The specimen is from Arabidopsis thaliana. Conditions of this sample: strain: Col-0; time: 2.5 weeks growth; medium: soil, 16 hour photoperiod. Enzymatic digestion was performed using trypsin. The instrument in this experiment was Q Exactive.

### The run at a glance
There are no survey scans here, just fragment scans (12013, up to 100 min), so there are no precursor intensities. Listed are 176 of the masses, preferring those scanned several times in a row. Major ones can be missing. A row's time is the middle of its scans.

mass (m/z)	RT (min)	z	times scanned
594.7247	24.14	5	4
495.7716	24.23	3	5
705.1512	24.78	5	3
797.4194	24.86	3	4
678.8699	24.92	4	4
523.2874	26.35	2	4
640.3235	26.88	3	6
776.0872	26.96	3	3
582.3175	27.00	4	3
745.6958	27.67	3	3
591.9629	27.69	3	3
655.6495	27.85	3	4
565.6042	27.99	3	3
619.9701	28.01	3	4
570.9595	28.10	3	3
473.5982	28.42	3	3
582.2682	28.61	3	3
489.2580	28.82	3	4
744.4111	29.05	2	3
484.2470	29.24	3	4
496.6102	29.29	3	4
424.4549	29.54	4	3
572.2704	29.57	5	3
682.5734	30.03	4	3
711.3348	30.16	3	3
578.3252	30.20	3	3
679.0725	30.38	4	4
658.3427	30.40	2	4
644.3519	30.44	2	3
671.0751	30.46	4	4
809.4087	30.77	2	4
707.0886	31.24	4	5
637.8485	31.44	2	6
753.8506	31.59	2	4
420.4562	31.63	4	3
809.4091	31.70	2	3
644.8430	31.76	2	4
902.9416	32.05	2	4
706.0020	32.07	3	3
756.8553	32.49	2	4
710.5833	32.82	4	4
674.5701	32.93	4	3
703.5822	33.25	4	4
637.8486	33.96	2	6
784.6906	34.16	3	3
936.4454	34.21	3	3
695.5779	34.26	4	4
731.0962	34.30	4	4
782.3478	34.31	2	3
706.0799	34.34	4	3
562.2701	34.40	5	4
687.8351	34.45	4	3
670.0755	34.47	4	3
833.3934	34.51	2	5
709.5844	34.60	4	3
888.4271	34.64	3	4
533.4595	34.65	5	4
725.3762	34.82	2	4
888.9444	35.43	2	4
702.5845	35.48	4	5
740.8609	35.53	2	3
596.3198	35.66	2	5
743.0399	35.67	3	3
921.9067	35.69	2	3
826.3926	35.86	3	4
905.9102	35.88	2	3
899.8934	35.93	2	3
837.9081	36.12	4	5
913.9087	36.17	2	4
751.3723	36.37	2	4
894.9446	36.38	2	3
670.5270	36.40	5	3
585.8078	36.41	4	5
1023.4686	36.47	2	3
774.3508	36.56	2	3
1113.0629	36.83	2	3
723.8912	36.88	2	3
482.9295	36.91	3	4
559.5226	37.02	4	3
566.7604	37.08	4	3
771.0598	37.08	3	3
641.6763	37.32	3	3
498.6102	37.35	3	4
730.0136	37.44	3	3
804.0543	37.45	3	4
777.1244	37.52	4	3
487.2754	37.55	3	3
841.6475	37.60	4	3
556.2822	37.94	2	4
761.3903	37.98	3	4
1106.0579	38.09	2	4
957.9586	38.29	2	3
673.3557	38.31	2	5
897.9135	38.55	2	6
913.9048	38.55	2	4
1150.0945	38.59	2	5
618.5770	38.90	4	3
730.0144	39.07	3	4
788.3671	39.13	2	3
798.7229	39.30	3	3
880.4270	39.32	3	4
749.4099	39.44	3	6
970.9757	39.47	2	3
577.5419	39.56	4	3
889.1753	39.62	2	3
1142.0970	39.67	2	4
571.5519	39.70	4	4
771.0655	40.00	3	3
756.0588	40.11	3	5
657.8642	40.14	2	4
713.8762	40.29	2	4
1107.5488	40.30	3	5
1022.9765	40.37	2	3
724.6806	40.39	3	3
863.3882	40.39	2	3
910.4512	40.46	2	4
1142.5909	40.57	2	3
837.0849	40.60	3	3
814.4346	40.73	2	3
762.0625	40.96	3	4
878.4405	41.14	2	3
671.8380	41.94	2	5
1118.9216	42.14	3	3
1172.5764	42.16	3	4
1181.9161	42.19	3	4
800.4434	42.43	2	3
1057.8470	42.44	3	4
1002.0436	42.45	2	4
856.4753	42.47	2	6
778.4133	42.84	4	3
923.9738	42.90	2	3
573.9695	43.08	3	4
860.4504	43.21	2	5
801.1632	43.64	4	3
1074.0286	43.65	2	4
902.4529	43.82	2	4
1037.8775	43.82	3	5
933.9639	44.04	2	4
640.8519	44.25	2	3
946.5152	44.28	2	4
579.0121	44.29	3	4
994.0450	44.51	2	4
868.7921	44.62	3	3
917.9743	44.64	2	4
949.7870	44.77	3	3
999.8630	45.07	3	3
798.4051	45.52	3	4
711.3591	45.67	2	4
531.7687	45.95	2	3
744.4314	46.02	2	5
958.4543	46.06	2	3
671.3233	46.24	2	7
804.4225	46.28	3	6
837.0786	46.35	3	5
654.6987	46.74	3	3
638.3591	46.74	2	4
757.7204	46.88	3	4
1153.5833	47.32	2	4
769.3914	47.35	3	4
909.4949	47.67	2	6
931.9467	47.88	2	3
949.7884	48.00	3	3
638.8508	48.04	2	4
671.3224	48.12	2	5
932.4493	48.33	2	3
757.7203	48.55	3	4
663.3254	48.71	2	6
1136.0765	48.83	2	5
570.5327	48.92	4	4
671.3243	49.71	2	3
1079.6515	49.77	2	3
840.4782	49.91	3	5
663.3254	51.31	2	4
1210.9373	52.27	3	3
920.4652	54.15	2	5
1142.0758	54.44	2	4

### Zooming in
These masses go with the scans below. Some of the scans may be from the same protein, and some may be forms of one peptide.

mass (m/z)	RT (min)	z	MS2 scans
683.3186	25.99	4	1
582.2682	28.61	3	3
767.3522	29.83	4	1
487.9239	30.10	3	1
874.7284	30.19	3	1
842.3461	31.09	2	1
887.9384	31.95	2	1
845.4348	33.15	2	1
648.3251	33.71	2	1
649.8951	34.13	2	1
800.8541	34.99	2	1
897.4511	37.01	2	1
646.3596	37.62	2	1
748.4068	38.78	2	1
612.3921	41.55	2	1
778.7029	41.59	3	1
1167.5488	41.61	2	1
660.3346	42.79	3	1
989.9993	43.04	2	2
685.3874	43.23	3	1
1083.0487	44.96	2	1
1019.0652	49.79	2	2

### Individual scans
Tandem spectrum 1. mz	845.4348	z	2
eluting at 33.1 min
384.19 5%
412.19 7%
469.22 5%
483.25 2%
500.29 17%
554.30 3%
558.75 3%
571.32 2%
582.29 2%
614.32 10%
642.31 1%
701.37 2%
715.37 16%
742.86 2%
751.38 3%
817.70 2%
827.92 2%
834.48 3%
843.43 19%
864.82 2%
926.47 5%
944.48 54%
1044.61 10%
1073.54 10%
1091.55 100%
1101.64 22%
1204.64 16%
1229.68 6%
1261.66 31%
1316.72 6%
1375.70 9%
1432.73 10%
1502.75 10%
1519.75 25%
Best hit: AVSGNGLFTQTNPEVR
Assignment confidence: very high, 99%
Labelled peaks: 500.29 -> y(4) | 614.32 -> y(5) | 715.37 -> y(6) | 843.43 -> y(7) | 944.48 -> y(8) | 1091.55 -> y(9) | 1204.64 -> y(10) | 1261.66 -> y(11) | 1375.70 -> y(12) | 1432.73 -> y(13) | 1519.75 -> y(14) | 483.25 -> y(4)-17 | 926.47 -> y(8)-18 | 1073.54 -> y(9)-18 | 1502.75 -> y(14)-17 | 751.38 -> y(14)-18^2+ | 412.19 -> b(5)-17 | 582.29 -> b(7)-17

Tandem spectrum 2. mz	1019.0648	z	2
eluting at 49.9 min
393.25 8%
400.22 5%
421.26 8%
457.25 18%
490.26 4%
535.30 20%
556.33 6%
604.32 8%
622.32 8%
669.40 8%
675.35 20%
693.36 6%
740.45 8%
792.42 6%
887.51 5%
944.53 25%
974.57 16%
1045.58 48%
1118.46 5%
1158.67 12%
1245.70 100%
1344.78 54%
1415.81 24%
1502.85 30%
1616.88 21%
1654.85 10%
Best hit: [-17.0265]-QPIVNSAVSLTGFALVGGPAR
Assignment confidence: very high, 99%
Labelled peaks: 457.25 -> y(5) | 556.33 -> y(6) | 669.40 -> y(7) | 740.45 -> y(8) | 887.51 -> y(9) | 944.53 -> y(10) | 1045.58 -> y(11) | 1158.67 -> y(12) | 1245.70 -> y(13) | 1344.78 -> y(14) | 1415.81 -> y(15) | 1502.85 -> y(16) | 1616.88 -> y(17) | 622.32 -> b(6) | 693.36 -> b(7) | 792.42 -> b(8) | 604.32 -> b(6)-18 | 675.35 -> b(7)-18

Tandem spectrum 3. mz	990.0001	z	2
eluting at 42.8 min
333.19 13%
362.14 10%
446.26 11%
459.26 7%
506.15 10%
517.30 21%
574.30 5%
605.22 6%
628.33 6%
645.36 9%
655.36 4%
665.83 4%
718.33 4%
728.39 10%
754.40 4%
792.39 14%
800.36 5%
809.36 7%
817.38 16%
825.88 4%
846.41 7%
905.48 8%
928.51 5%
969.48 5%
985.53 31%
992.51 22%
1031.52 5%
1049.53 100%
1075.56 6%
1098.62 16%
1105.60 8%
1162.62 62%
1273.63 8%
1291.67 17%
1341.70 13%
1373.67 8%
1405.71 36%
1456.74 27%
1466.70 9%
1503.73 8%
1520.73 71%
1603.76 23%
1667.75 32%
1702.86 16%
Best hit: LVVM[+15.9949]DNELGSLM[+15.9949]QALEGK
Assignment confidence: very high, 99%
Labelled peaks: 446.26 -> y(4) | 517.30 -> y(5) | 645.36 -> y(6) | 792.39 -> y(7) | 905.48 -> y(8) | 992.51 -> y(9) | 1049.53 -> y(10) | 1162.62 -> y(11) | 1291.67 -> y(12) | 1405.71 -> y(13) | 1520.73 -> y(14) | 1667.75 -> y(15) | 459.26 -> b(4) | 574.30 -> b(5) | 817.38 -> b(7) | 628.33 -> y(6)-17 | 928.51 -> y(9)-64 | 985.53 -> y(10)-64 | 1031.52 -> y(10)-18 | 1098.62 -> y(11)-64 | 1273.63 -> y(12)-18 | 1341.70 -> y(13)-64 | 1456.74 -> y(14)-64 | 825.88 -> y(15)-17^2+ | 800.36 -> b(7)-17 | 969.48 -> b(9)-18 | 362.14 -> int. VM[+15.9949]D

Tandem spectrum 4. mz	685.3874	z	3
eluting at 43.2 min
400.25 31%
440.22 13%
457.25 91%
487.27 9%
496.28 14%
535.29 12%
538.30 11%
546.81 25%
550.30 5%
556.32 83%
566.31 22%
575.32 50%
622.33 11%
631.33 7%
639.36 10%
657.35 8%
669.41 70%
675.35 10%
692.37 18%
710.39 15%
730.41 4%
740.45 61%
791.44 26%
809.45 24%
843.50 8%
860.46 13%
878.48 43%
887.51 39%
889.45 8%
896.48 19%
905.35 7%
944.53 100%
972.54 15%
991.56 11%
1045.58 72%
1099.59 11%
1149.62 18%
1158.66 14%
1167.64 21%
Compared with scan 2, the neutral mass is about 17.03 Da heavier. Shared peaks include that scan's y(5), y(6), y(7), y(8), y(9), y(10), y(11) and y(12). Shifted by that mass: scan 2's b(6) to 639.36, b(7) to 710.39, b(8) to 809.45.
Best hit: QPIVNSAVSLTGFALVGGPAR
Assignment confidence: very high, 99%
Labelled peaks: 457.25 -> y(5) | 556.32 -> y(6) | 669.41 -> y(7) | 740.45 -> y(8) | 887.51 -> y(9) | 944.53 -> y(10) | 1045.58 -> y(11) | 1158.66 -> y(12) | 639.36 -> b(6) | 710.39 -> b(7) | 809.45 -> b(8) | 896.48 -> b(9) | 1167.64 -> b(12) | 440.22 -> y(5)-17 | 535.29 -> b(5)-17 | 622.33 -> b(6)-17 | 692.37 -> b(7)-18 | 791.44 -> b(8)-18 | 878.48 -> b(9)-18 | 991.56 -> b(10)-18 | 1149.62 -> b(12)-18

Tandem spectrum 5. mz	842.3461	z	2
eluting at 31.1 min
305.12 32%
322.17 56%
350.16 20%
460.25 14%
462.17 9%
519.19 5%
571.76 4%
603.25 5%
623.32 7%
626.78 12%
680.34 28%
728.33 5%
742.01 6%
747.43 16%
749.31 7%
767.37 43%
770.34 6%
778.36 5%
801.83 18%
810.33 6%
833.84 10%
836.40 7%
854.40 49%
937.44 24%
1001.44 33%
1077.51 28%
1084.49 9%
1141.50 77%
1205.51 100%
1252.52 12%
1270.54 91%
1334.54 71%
Best hit: WYEGM[+15.9949]M[+15.9949]SSGYEGVR
Assignment confidence: very high, 99%
Labelled peaks: 460.25 -> y(4) | 623.32 -> y(5) | 680.34 -> y(6) | 767.37 -> y(7) | 854.40 -> y(8) | 1001.44 -> y(9) | 603.25 -> y(11)^2+ | 1334.54 -> y(12) | 749.31 -> y(13)^2+ | 836.40 -> y(8)-18 | 937.44 -> y(9)-64 | 1141.50 -> y(11)-64 | 1270.54 -> y(12)-64 | 833.84 -> precursor-17^2+

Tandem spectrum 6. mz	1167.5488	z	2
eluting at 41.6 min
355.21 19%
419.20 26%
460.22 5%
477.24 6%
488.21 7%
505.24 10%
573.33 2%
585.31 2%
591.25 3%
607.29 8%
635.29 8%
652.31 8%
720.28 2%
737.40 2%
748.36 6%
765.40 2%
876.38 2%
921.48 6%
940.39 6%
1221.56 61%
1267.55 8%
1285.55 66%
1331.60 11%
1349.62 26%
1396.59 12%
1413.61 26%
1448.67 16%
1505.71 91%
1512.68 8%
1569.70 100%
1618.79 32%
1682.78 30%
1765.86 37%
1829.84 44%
Best hit: AYGNVFIGVQPTFGYEGDPM[+15.9949]R
Assignment confidence: high, 90%
Labelled peaks: 419.20 -> y(3) | 591.25 -> y(5) | 940.39 -> y(8) | 1285.55 -> y(11) | 1413.61 -> y(12) | 1512.68 -> y(13) | 1569.70 -> y(14) | 1682.78 -> y(15) | 1829.84 -> y(16) | 505.24 -> b(5) | 652.31 -> b(6) | 765.40 -> b(7) | 921.48 -> b(9) | 355.21 -> y(3)-64 | 876.38 -> y(8)-64 | 1221.56 -> y(11)-64 | 1267.55 -> y(11)-18 | 1349.62 -> y(12)-64 | 1396.59 -> y(12)-17 | 1448.67 -> y(13)-64 | 1505.71 -> y(14)-64 | 1618.79 -> y(15)-64 | 1765.86 -> y(16)-64 | 488.21 -> b(5)-17 | 635.29 -> b(6)-17 | 748.36 -> b(7)-17 | 477.24 -> a(5) | 737.40 -> a(7)

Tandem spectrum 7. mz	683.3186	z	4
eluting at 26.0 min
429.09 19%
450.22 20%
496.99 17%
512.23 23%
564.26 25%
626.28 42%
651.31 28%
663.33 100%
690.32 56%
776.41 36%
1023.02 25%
Best hit: LKDEGDHNNLDQQSSSDAIVNSSEK
Assignment confidence: high, 90%
Labelled peaks: 450.22 -> y(4) | 564.26 -> y(5) | 663.33 -> y(6) | 776.41 -> y(7) | 512.23 -> b(9)^2+ | 626.28 -> b(11)^2+ | 690.32 -> b(12)^2+

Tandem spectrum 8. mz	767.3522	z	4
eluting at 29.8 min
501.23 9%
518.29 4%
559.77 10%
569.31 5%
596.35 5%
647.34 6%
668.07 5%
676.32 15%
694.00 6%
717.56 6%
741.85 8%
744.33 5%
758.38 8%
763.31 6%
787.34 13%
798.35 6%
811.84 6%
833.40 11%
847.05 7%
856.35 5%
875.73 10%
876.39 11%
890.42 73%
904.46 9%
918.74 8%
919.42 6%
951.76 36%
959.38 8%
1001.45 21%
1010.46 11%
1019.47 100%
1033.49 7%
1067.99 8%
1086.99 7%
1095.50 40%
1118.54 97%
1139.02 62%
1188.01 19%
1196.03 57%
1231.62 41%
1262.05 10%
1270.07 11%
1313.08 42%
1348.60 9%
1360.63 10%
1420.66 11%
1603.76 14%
Best hit: NVVESFNSGNGDDKENEIVEGGEENKEK
Assignment confidence: very high, 99%
Labelled peaks: 518.29 -> y(4) | 647.34 -> y(5) | 833.40 -> y(7) | 890.42 -> y(8) | 1019.47 -> y(9) | 1118.54 -> y(10) | 559.77 -> y(10)^2+ | 1231.62 -> y(11) | 1603.76 -> y(14) | 1095.50 -> y(20)^2+ | 1139.02 -> y(21)^2+ | 1196.03 -> y(22)^2+ | 1313.08 -> y(24)^2+ | 875.73 -> y(24)^3+ | 918.74 -> y(25)^3+ | 951.76 -> y(26)^3+ | 1001.45 -> y(9)-18 | 501.23 -> y(9)-18^2+ | 1086.99 -> y(20)-17^2+

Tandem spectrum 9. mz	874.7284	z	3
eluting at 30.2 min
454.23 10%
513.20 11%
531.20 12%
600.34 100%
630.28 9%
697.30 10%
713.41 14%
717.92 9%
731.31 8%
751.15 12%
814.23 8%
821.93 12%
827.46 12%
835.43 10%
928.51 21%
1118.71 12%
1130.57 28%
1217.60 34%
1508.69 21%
Best hit: NGETEVTQEQSDSSSDTNLPQEVK
Assignment confidence: high, 90%
Labelled peaks: 600.34 -> y(5) | 713.41 -> y(6) | 827.46 -> y(7) | 928.51 -> y(8) | 1130.57 -> y(10) | 1217.60 -> y(11) | 531.20 -> b(5) | 630.28 -> b(6) | 731.31 -> b(7) | 513.20 -> b(5)-18

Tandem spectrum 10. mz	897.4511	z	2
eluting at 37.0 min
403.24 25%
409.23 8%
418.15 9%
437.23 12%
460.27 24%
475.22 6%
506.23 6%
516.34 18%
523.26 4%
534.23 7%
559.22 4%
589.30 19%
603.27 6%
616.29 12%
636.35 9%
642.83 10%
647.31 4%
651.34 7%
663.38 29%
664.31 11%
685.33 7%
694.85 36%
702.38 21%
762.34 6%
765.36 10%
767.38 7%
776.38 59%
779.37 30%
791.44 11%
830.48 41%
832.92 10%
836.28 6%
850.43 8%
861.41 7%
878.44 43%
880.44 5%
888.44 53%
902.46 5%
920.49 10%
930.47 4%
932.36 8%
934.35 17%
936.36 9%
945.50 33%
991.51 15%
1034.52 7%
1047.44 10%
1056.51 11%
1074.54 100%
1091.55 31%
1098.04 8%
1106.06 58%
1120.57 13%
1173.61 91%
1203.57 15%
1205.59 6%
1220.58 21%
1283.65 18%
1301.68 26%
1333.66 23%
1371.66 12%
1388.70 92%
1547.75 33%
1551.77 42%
Best hit: ELYSQVEDKIEGIDR
Assignment confidence: very high, 99%
Labelled peaks: 589.30 -> y(5) | 702.38 -> y(6) | 830.48 -> y(7) | 945.50 -> y(8) | 1074.54 -> y(9) | 1173.61 -> y(10) | 1301.68 -> y(11) | 651.34 -> y(11)^2+ | 1388.70 -> y(12) | 694.85 -> y(12)^2+ | 1551.77 -> y(13) | 776.38 -> y(13)^2+ | 832.92 -> y(14)^2+ | 1205.59 -> b(10) | 1283.65 -> y(11)-18 | 642.83 -> y(11)-17^2+ | 1371.66 -> y(12)-17 | 767.38 -> y(13)-18^2+ | 475.22 -> b(4)-18 | 603.27 -> b(5)-18 | 888.44 -> precursor-18^2+

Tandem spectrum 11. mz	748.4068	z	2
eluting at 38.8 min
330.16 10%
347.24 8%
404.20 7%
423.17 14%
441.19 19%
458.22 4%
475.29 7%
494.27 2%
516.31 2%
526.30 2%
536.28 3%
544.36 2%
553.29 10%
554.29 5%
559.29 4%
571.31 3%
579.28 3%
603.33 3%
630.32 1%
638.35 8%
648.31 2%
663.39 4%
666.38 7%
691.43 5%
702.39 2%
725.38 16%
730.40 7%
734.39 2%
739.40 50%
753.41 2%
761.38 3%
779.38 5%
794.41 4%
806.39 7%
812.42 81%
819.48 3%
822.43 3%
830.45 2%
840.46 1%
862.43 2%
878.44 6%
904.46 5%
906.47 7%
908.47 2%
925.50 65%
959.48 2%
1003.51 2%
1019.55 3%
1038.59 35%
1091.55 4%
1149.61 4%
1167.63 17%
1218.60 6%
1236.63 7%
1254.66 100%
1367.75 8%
Best hit: QLSELISSYQSLK
Assignment confidence: very high, 99%
Labelled peaks: 475.29 -> y(4) | 638.35 -> y(5) | 725.38 -> y(6) | 812.42 -> y(7) | 925.50 -> y(8) | 1038.59 -> y(9) | 1167.63 -> y(10) | 1254.66 -> y(11) | 1367.75 -> y(12) | 458.22 -> b(4) | 571.31 -> b(5) | 794.41 -> y(7)-18 | 1149.61 -> y(10)-18 | 554.29 -> b(5)-17 | 666.38 -> b(6)-18 | 753.41 -> b(7)-18 | 840.46 -> b(8)-18 | 1003.51 -> b(9)-18 | 1218.60 -> b(11)-18 | 739.40 -> precursor-18^2+

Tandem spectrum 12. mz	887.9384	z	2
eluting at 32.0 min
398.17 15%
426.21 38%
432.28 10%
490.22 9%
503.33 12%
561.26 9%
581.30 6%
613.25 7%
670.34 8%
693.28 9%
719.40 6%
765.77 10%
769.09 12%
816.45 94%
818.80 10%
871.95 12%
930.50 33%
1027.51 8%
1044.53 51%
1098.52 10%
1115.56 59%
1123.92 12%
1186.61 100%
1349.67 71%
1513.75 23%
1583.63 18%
Best hit: VYYYAANNPSEATIAK
Assignment confidence: very high, 99%
Labelled peaks: 432.28 -> y(4) | 503.33 -> y(5) | 719.40 -> y(7) | 816.45 -> y(8) | 930.50 -> y(9) | 1044.53 -> y(10) | 1115.56 -> y(11) | 1186.61 -> y(12) | 1349.67 -> y(13) | 426.21 -> b(3) | 1027.51 -> y(10)-17

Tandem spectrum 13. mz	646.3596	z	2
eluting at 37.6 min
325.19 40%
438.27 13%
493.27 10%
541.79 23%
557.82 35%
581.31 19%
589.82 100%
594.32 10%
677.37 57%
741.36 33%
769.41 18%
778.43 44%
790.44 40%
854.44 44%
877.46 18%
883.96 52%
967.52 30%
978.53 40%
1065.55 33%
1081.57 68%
Best hit: IPNLLM[+15.9949]NAYVK
Assignment confidence: very high, 99%
Labelled peaks: 594.32 -> y(5) | 741.36 -> y(6) | 854.44 -> y(7) | 967.52 -> y(8) | 1081.57 -> y(9) | 589.82 -> y(10)^2+ | 325.19 -> b(3) | 438.27 -> b(4) | 790.44 -> y(7)-64 | 581.31 -> y(10)-17^2+

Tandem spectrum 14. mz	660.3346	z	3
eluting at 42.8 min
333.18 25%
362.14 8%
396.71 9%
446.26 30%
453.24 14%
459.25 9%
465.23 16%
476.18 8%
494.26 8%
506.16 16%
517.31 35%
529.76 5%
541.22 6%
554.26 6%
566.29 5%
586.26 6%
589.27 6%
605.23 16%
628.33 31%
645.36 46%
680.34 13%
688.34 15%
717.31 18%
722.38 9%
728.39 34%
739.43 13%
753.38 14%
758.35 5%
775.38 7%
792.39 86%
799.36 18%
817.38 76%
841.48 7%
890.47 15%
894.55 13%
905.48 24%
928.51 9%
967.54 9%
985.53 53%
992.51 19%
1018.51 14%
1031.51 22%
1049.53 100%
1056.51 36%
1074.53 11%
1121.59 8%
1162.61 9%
The same neutral mass as scan 3, in a different charge state and at about the same time. The peaks in common include that scan's b(7), y(4), y(6), y(7), y(8), y(9), y(10) and y(11).
Best hit: LVVM[+15.9949]DNELGSLM[+15.9949]QALEGK
Assignment confidence: very high, 99%
Labelled peaks: 333.18 -> y(3) | 446.26 -> y(4) | 645.36 -> y(6) | 792.39 -> y(7) | 905.48 -> y(8) | 453.24 -> y(8)^2+ | 992.51 -> y(9) | 1049.53 -> y(10) | 1162.61 -> y(11) | 688.34 -> b(6) | 817.38 -> b(7) | 1074.53 -> b(10) | 628.33 -> y(6)-17 | 728.39 -> y(7)-64 | 841.48 -> y(8)-64 | 928.51 -> y(9)-64 | 985.53 -> y(10)-64 | 1031.51 -> y(10)-18 | 753.38 -> b(7)-64 | 799.36 -> b(7)-18 | 1056.51 -> b(10)-18 | 476.18 -> int. VM[+15.9949]DN

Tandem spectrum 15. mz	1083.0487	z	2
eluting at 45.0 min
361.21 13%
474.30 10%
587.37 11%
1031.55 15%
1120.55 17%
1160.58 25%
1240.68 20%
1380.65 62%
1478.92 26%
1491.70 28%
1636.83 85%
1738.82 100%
Best hit: TVLLTEQGYEDAEEILDVK
Assignment confidence: high, 90%
Labelled peaks: 361.21 -> y(3) | 474.30 -> y(4) | 587.37 -> y(5) | 1160.58 -> y(10) | 1380.65 -> y(12) | 1738.82 -> y(15) | 1491.70 -> y(13)-17

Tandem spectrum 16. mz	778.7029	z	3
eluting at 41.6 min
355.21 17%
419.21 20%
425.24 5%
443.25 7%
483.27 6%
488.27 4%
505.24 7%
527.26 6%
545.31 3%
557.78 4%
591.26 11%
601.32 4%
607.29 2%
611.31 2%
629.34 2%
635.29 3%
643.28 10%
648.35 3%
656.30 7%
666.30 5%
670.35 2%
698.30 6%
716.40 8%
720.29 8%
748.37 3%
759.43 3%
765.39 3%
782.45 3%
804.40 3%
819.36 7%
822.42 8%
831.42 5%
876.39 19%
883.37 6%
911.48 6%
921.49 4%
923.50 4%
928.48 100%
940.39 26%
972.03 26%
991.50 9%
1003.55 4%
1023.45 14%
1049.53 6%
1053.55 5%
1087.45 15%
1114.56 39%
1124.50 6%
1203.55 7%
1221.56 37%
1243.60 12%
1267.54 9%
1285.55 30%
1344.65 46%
The same neutral mass as scan 6, in a different charge state and at about the same time. Shared peaks include that scan's b(5), b(7), b(9), y(3), y(5), y(8) and y(11).
Best hit: AYGNVFIGVQPTFGYEGDPM[+15.9949]R
Assignment confidence: very high, 99%
Labelled peaks: 419.21 -> y(3) | 591.26 -> y(5) | 720.29 -> y(6) | 883.37 -> y(7) | 940.39 -> y(8) | 1087.45 -> y(9) | 1285.55 -> y(11) | 643.28 -> y(11)^2+ | 505.24 -> b(5) | 765.39 -> b(7) | 822.42 -> b(8) | 921.49 -> b(9) | 1049.53 -> b(10) | 355.21 -> y(3)-64 | 527.26 -> y(5)-64 | 656.30 -> y(6)-64 | 819.36 -> y(7)-64 | 876.39 -> y(8)-64 | 1023.45 -> y(9)-64 | 1124.50 -> y(10)-64 | 1221.56 -> y(11)-64 | 1267.54 -> y(11)-18 | 698.30 -> y(12)-18^2+ | 635.29 -> b(6)-17 | 748.37 -> b(7)-17 | 804.40 -> b(8)-18

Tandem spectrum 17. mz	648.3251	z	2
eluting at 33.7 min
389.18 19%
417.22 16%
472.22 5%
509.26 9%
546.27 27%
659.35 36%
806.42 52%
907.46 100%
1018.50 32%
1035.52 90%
Best hit: M[+15.9949]LQTFLEANGR
Assignment confidence: very high, 99%
Labelled peaks: 417.22 -> y(4) | 546.27 -> y(5) | 659.35 -> y(6) | 806.42 -> y(7) | 907.46 -> y(8) | 1035.52 -> y(9) | 389.18 -> b(3) | 1018.50 -> y(9)-17 | 509.26 -> y(9)-18^2+ | 472.22 -> b(4)-18

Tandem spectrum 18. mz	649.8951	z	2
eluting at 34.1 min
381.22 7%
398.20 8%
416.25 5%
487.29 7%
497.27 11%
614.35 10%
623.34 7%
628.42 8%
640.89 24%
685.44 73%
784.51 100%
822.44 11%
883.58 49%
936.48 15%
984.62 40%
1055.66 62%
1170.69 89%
Best hit: KDATVVGLVLQR
Assignment confidence: very high, 99%
Labelled peaks: 628.42 -> y(5) | 685.44 -> y(6) | 784.51 -> y(7) | 883.58 -> y(8) | 984.62 -> y(9) | 1055.66 -> y(10) | 1170.69 -> y(11) | 614.35 -> b(6) | 398.20 -> b(4)-18 | 497.27 -> b(5)-18 | 640.89 -> precursor-18^2+

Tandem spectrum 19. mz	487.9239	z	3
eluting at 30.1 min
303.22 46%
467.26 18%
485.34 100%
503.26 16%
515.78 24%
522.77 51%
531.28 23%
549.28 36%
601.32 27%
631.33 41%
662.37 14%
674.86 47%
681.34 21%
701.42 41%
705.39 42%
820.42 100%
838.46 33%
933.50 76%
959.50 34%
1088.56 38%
Best hit: IM[+15.9949]LEEETDPLKK
Assignment confidence: high, 90%
Labelled peaks: 485.34 -> y(4) | 701.42 -> y(6) | 959.50 -> y(8) | 1088.56 -> y(9) | 601.32 -> y(10)^2+ | 503.26 -> b(4)

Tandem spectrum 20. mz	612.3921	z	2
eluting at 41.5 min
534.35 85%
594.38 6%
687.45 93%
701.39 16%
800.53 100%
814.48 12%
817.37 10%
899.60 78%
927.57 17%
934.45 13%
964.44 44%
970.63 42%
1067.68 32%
Best hit: GVPAVIGVLGTIK
Assignment confidence: high, 90%
Labelled peaks: 687.45 -> y(7) | 800.53 -> y(8) | 899.60 -> y(9) | 970.63 -> y(10) | 1067.68 -> y(11) | 534.35 -> y(11)^2+

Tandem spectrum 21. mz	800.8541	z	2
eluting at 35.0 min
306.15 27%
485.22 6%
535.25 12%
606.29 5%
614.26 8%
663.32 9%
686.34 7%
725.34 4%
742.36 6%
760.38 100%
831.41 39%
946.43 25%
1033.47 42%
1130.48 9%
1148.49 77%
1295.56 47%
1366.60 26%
Best hit: SFAFDSDAPGAGMAEK
Assignment confidence: very high, 99%
Labelled peaks: 535.25 -> y(5) | 606.29 -> y(6) | 663.32 -> y(7) | 760.38 -> y(8) | 831.41 -> y(9) | 946.43 -> y(10) | 1033.47 -> y(11) | 1148.49 -> y(12) | 1295.56 -> y(13) | 1366.60 -> y(14) | 742.36 -> y(8)-18 | 1130.48 -> y(12)-18 | 485.22 -> int. PGAGMA

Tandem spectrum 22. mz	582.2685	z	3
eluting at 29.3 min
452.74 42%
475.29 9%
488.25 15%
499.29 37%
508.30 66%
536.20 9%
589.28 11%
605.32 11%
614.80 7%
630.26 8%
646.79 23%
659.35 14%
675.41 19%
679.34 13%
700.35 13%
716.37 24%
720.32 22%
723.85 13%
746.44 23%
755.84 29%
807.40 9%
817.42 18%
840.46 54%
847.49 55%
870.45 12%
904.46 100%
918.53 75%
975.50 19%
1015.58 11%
Relative to scan 21, the neutral mass is about 144.09 Da heavier. Moved by the same mass: scan 21's y(5) to 679.34 (y(6) here), y(7) to 807.40 (y(8) here), y(8) to 904.46 (y(9) here), y(9) to 975.50 (y(10) here).
Best hit: SFAFDSDAPGAGM[+15.9949]AEKK
Assignment confidence: very high, 99%
Labelled peaks: 475.29 -> y(4) | 679.34 -> y(6) | 807.40 -> y(8) | 904.46 -> y(9) | 452.74 -> y(9)^2+ | 975.50 -> y(10) | 488.25 -> y(10)^2+ | 589.28 -> y(12)^2+ | 646.79 -> y(13)^2+ | 720.32 -> y(14)^2+ | 755.84 -> y(15)^2+ | 840.46 -> y(9)-64 | 614.80 -> y(13)-64^2+ | 723.85 -> y(15)-64^2+
Looks chimeric with: FPATATVQVTK [z=2] - 675.41 -> y(6) | 746.44 -> y(7) | 847.49 -> y(8) | 918.53 -> y(9) | 1015.58 -> y(10)

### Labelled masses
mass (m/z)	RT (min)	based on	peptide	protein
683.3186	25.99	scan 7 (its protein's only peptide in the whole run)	LKDEGDHNNLDQQSSSDAIVNSSEK	IAR1 (rests on one peptide)
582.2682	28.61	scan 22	SFAFDSDAPGAGM[+15.9949]AEKK	CHLH
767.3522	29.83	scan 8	NVVESFNSGNGDDKENEIVEGGEENKEK	Uncharacterized protein (F4IKG5)
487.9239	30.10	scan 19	IM[+15.9949]LEEETDPLKK	PEX14
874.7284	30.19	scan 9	NGETEVTQEQSDSSSDTNLPQEVK	Uncharacterized protein (F4IKG5)
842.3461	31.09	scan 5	WYEGM[+15.9949]M[+15.9949]SSGYEGVR	CHLH
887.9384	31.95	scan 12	VYYYAANNPSEATIAK	CHLH
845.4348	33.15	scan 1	AVSGNGLFTQTNPEVR	CHLH
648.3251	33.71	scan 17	M[+15.9949]LQTFLEANGR	CHLH
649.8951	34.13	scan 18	KDATVVGLVLQR	CHLH
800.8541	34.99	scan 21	SFAFDSDAPGAGMAEK	CHLH
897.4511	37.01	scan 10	ELYSQVEDKIEGIDR	CHLH
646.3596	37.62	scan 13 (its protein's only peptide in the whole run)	IPNLLM[+15.9949]NAYVK	At1g02150 (rests on one peptide)
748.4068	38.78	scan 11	QLSELISSYQSLK	CHLH
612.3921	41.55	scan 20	GVPAVIGVLGTIK	At1g26850
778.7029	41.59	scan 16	AYGNVFIGVQPTFGYEGDPM[+15.9949]R	CHLH
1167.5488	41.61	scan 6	AYGNVFIGVQPTFGYEGDPM[+15.9949]R	CHLH
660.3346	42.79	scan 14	LVVM[+15.9949]DNELGSLM[+15.9949]QALEGK	CHLH
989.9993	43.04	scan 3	LVVM[+15.9949]DNELGSLM[+15.9949]QALEGK	CHLH
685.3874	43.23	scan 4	QPIVNSAVSLTGFALVGGPAR	CHLH
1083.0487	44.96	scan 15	TVLLTEQGYEDAEEILDVK	SECA1
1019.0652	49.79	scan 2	[-17.0265]-QPIVNSAVSLTGFALVGGPAR	CHLH

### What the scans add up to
- Scans 1, 2, 3, 4, 5, 6, 10, 11, 12, 14, 16, 17, 18, 21 and 22: 12 peptides of Magnesium-chelatase subunit ChlH, chloroplastic (CHLH, Q9FNB0). These scans cover residues 50-65, 319-330, 380-400, 613-633, 697-712, 738-750, 948-965, 1178-1194, 1277-1290, 1342-1352 and 1367-1381 of its 1381 residues.
- Scans 8 and 9: 2 peptides of Uncharacterized protein (At2g22795, F4IKG5). These scans cover residues 86-113 and 687-710 of its 734 residues.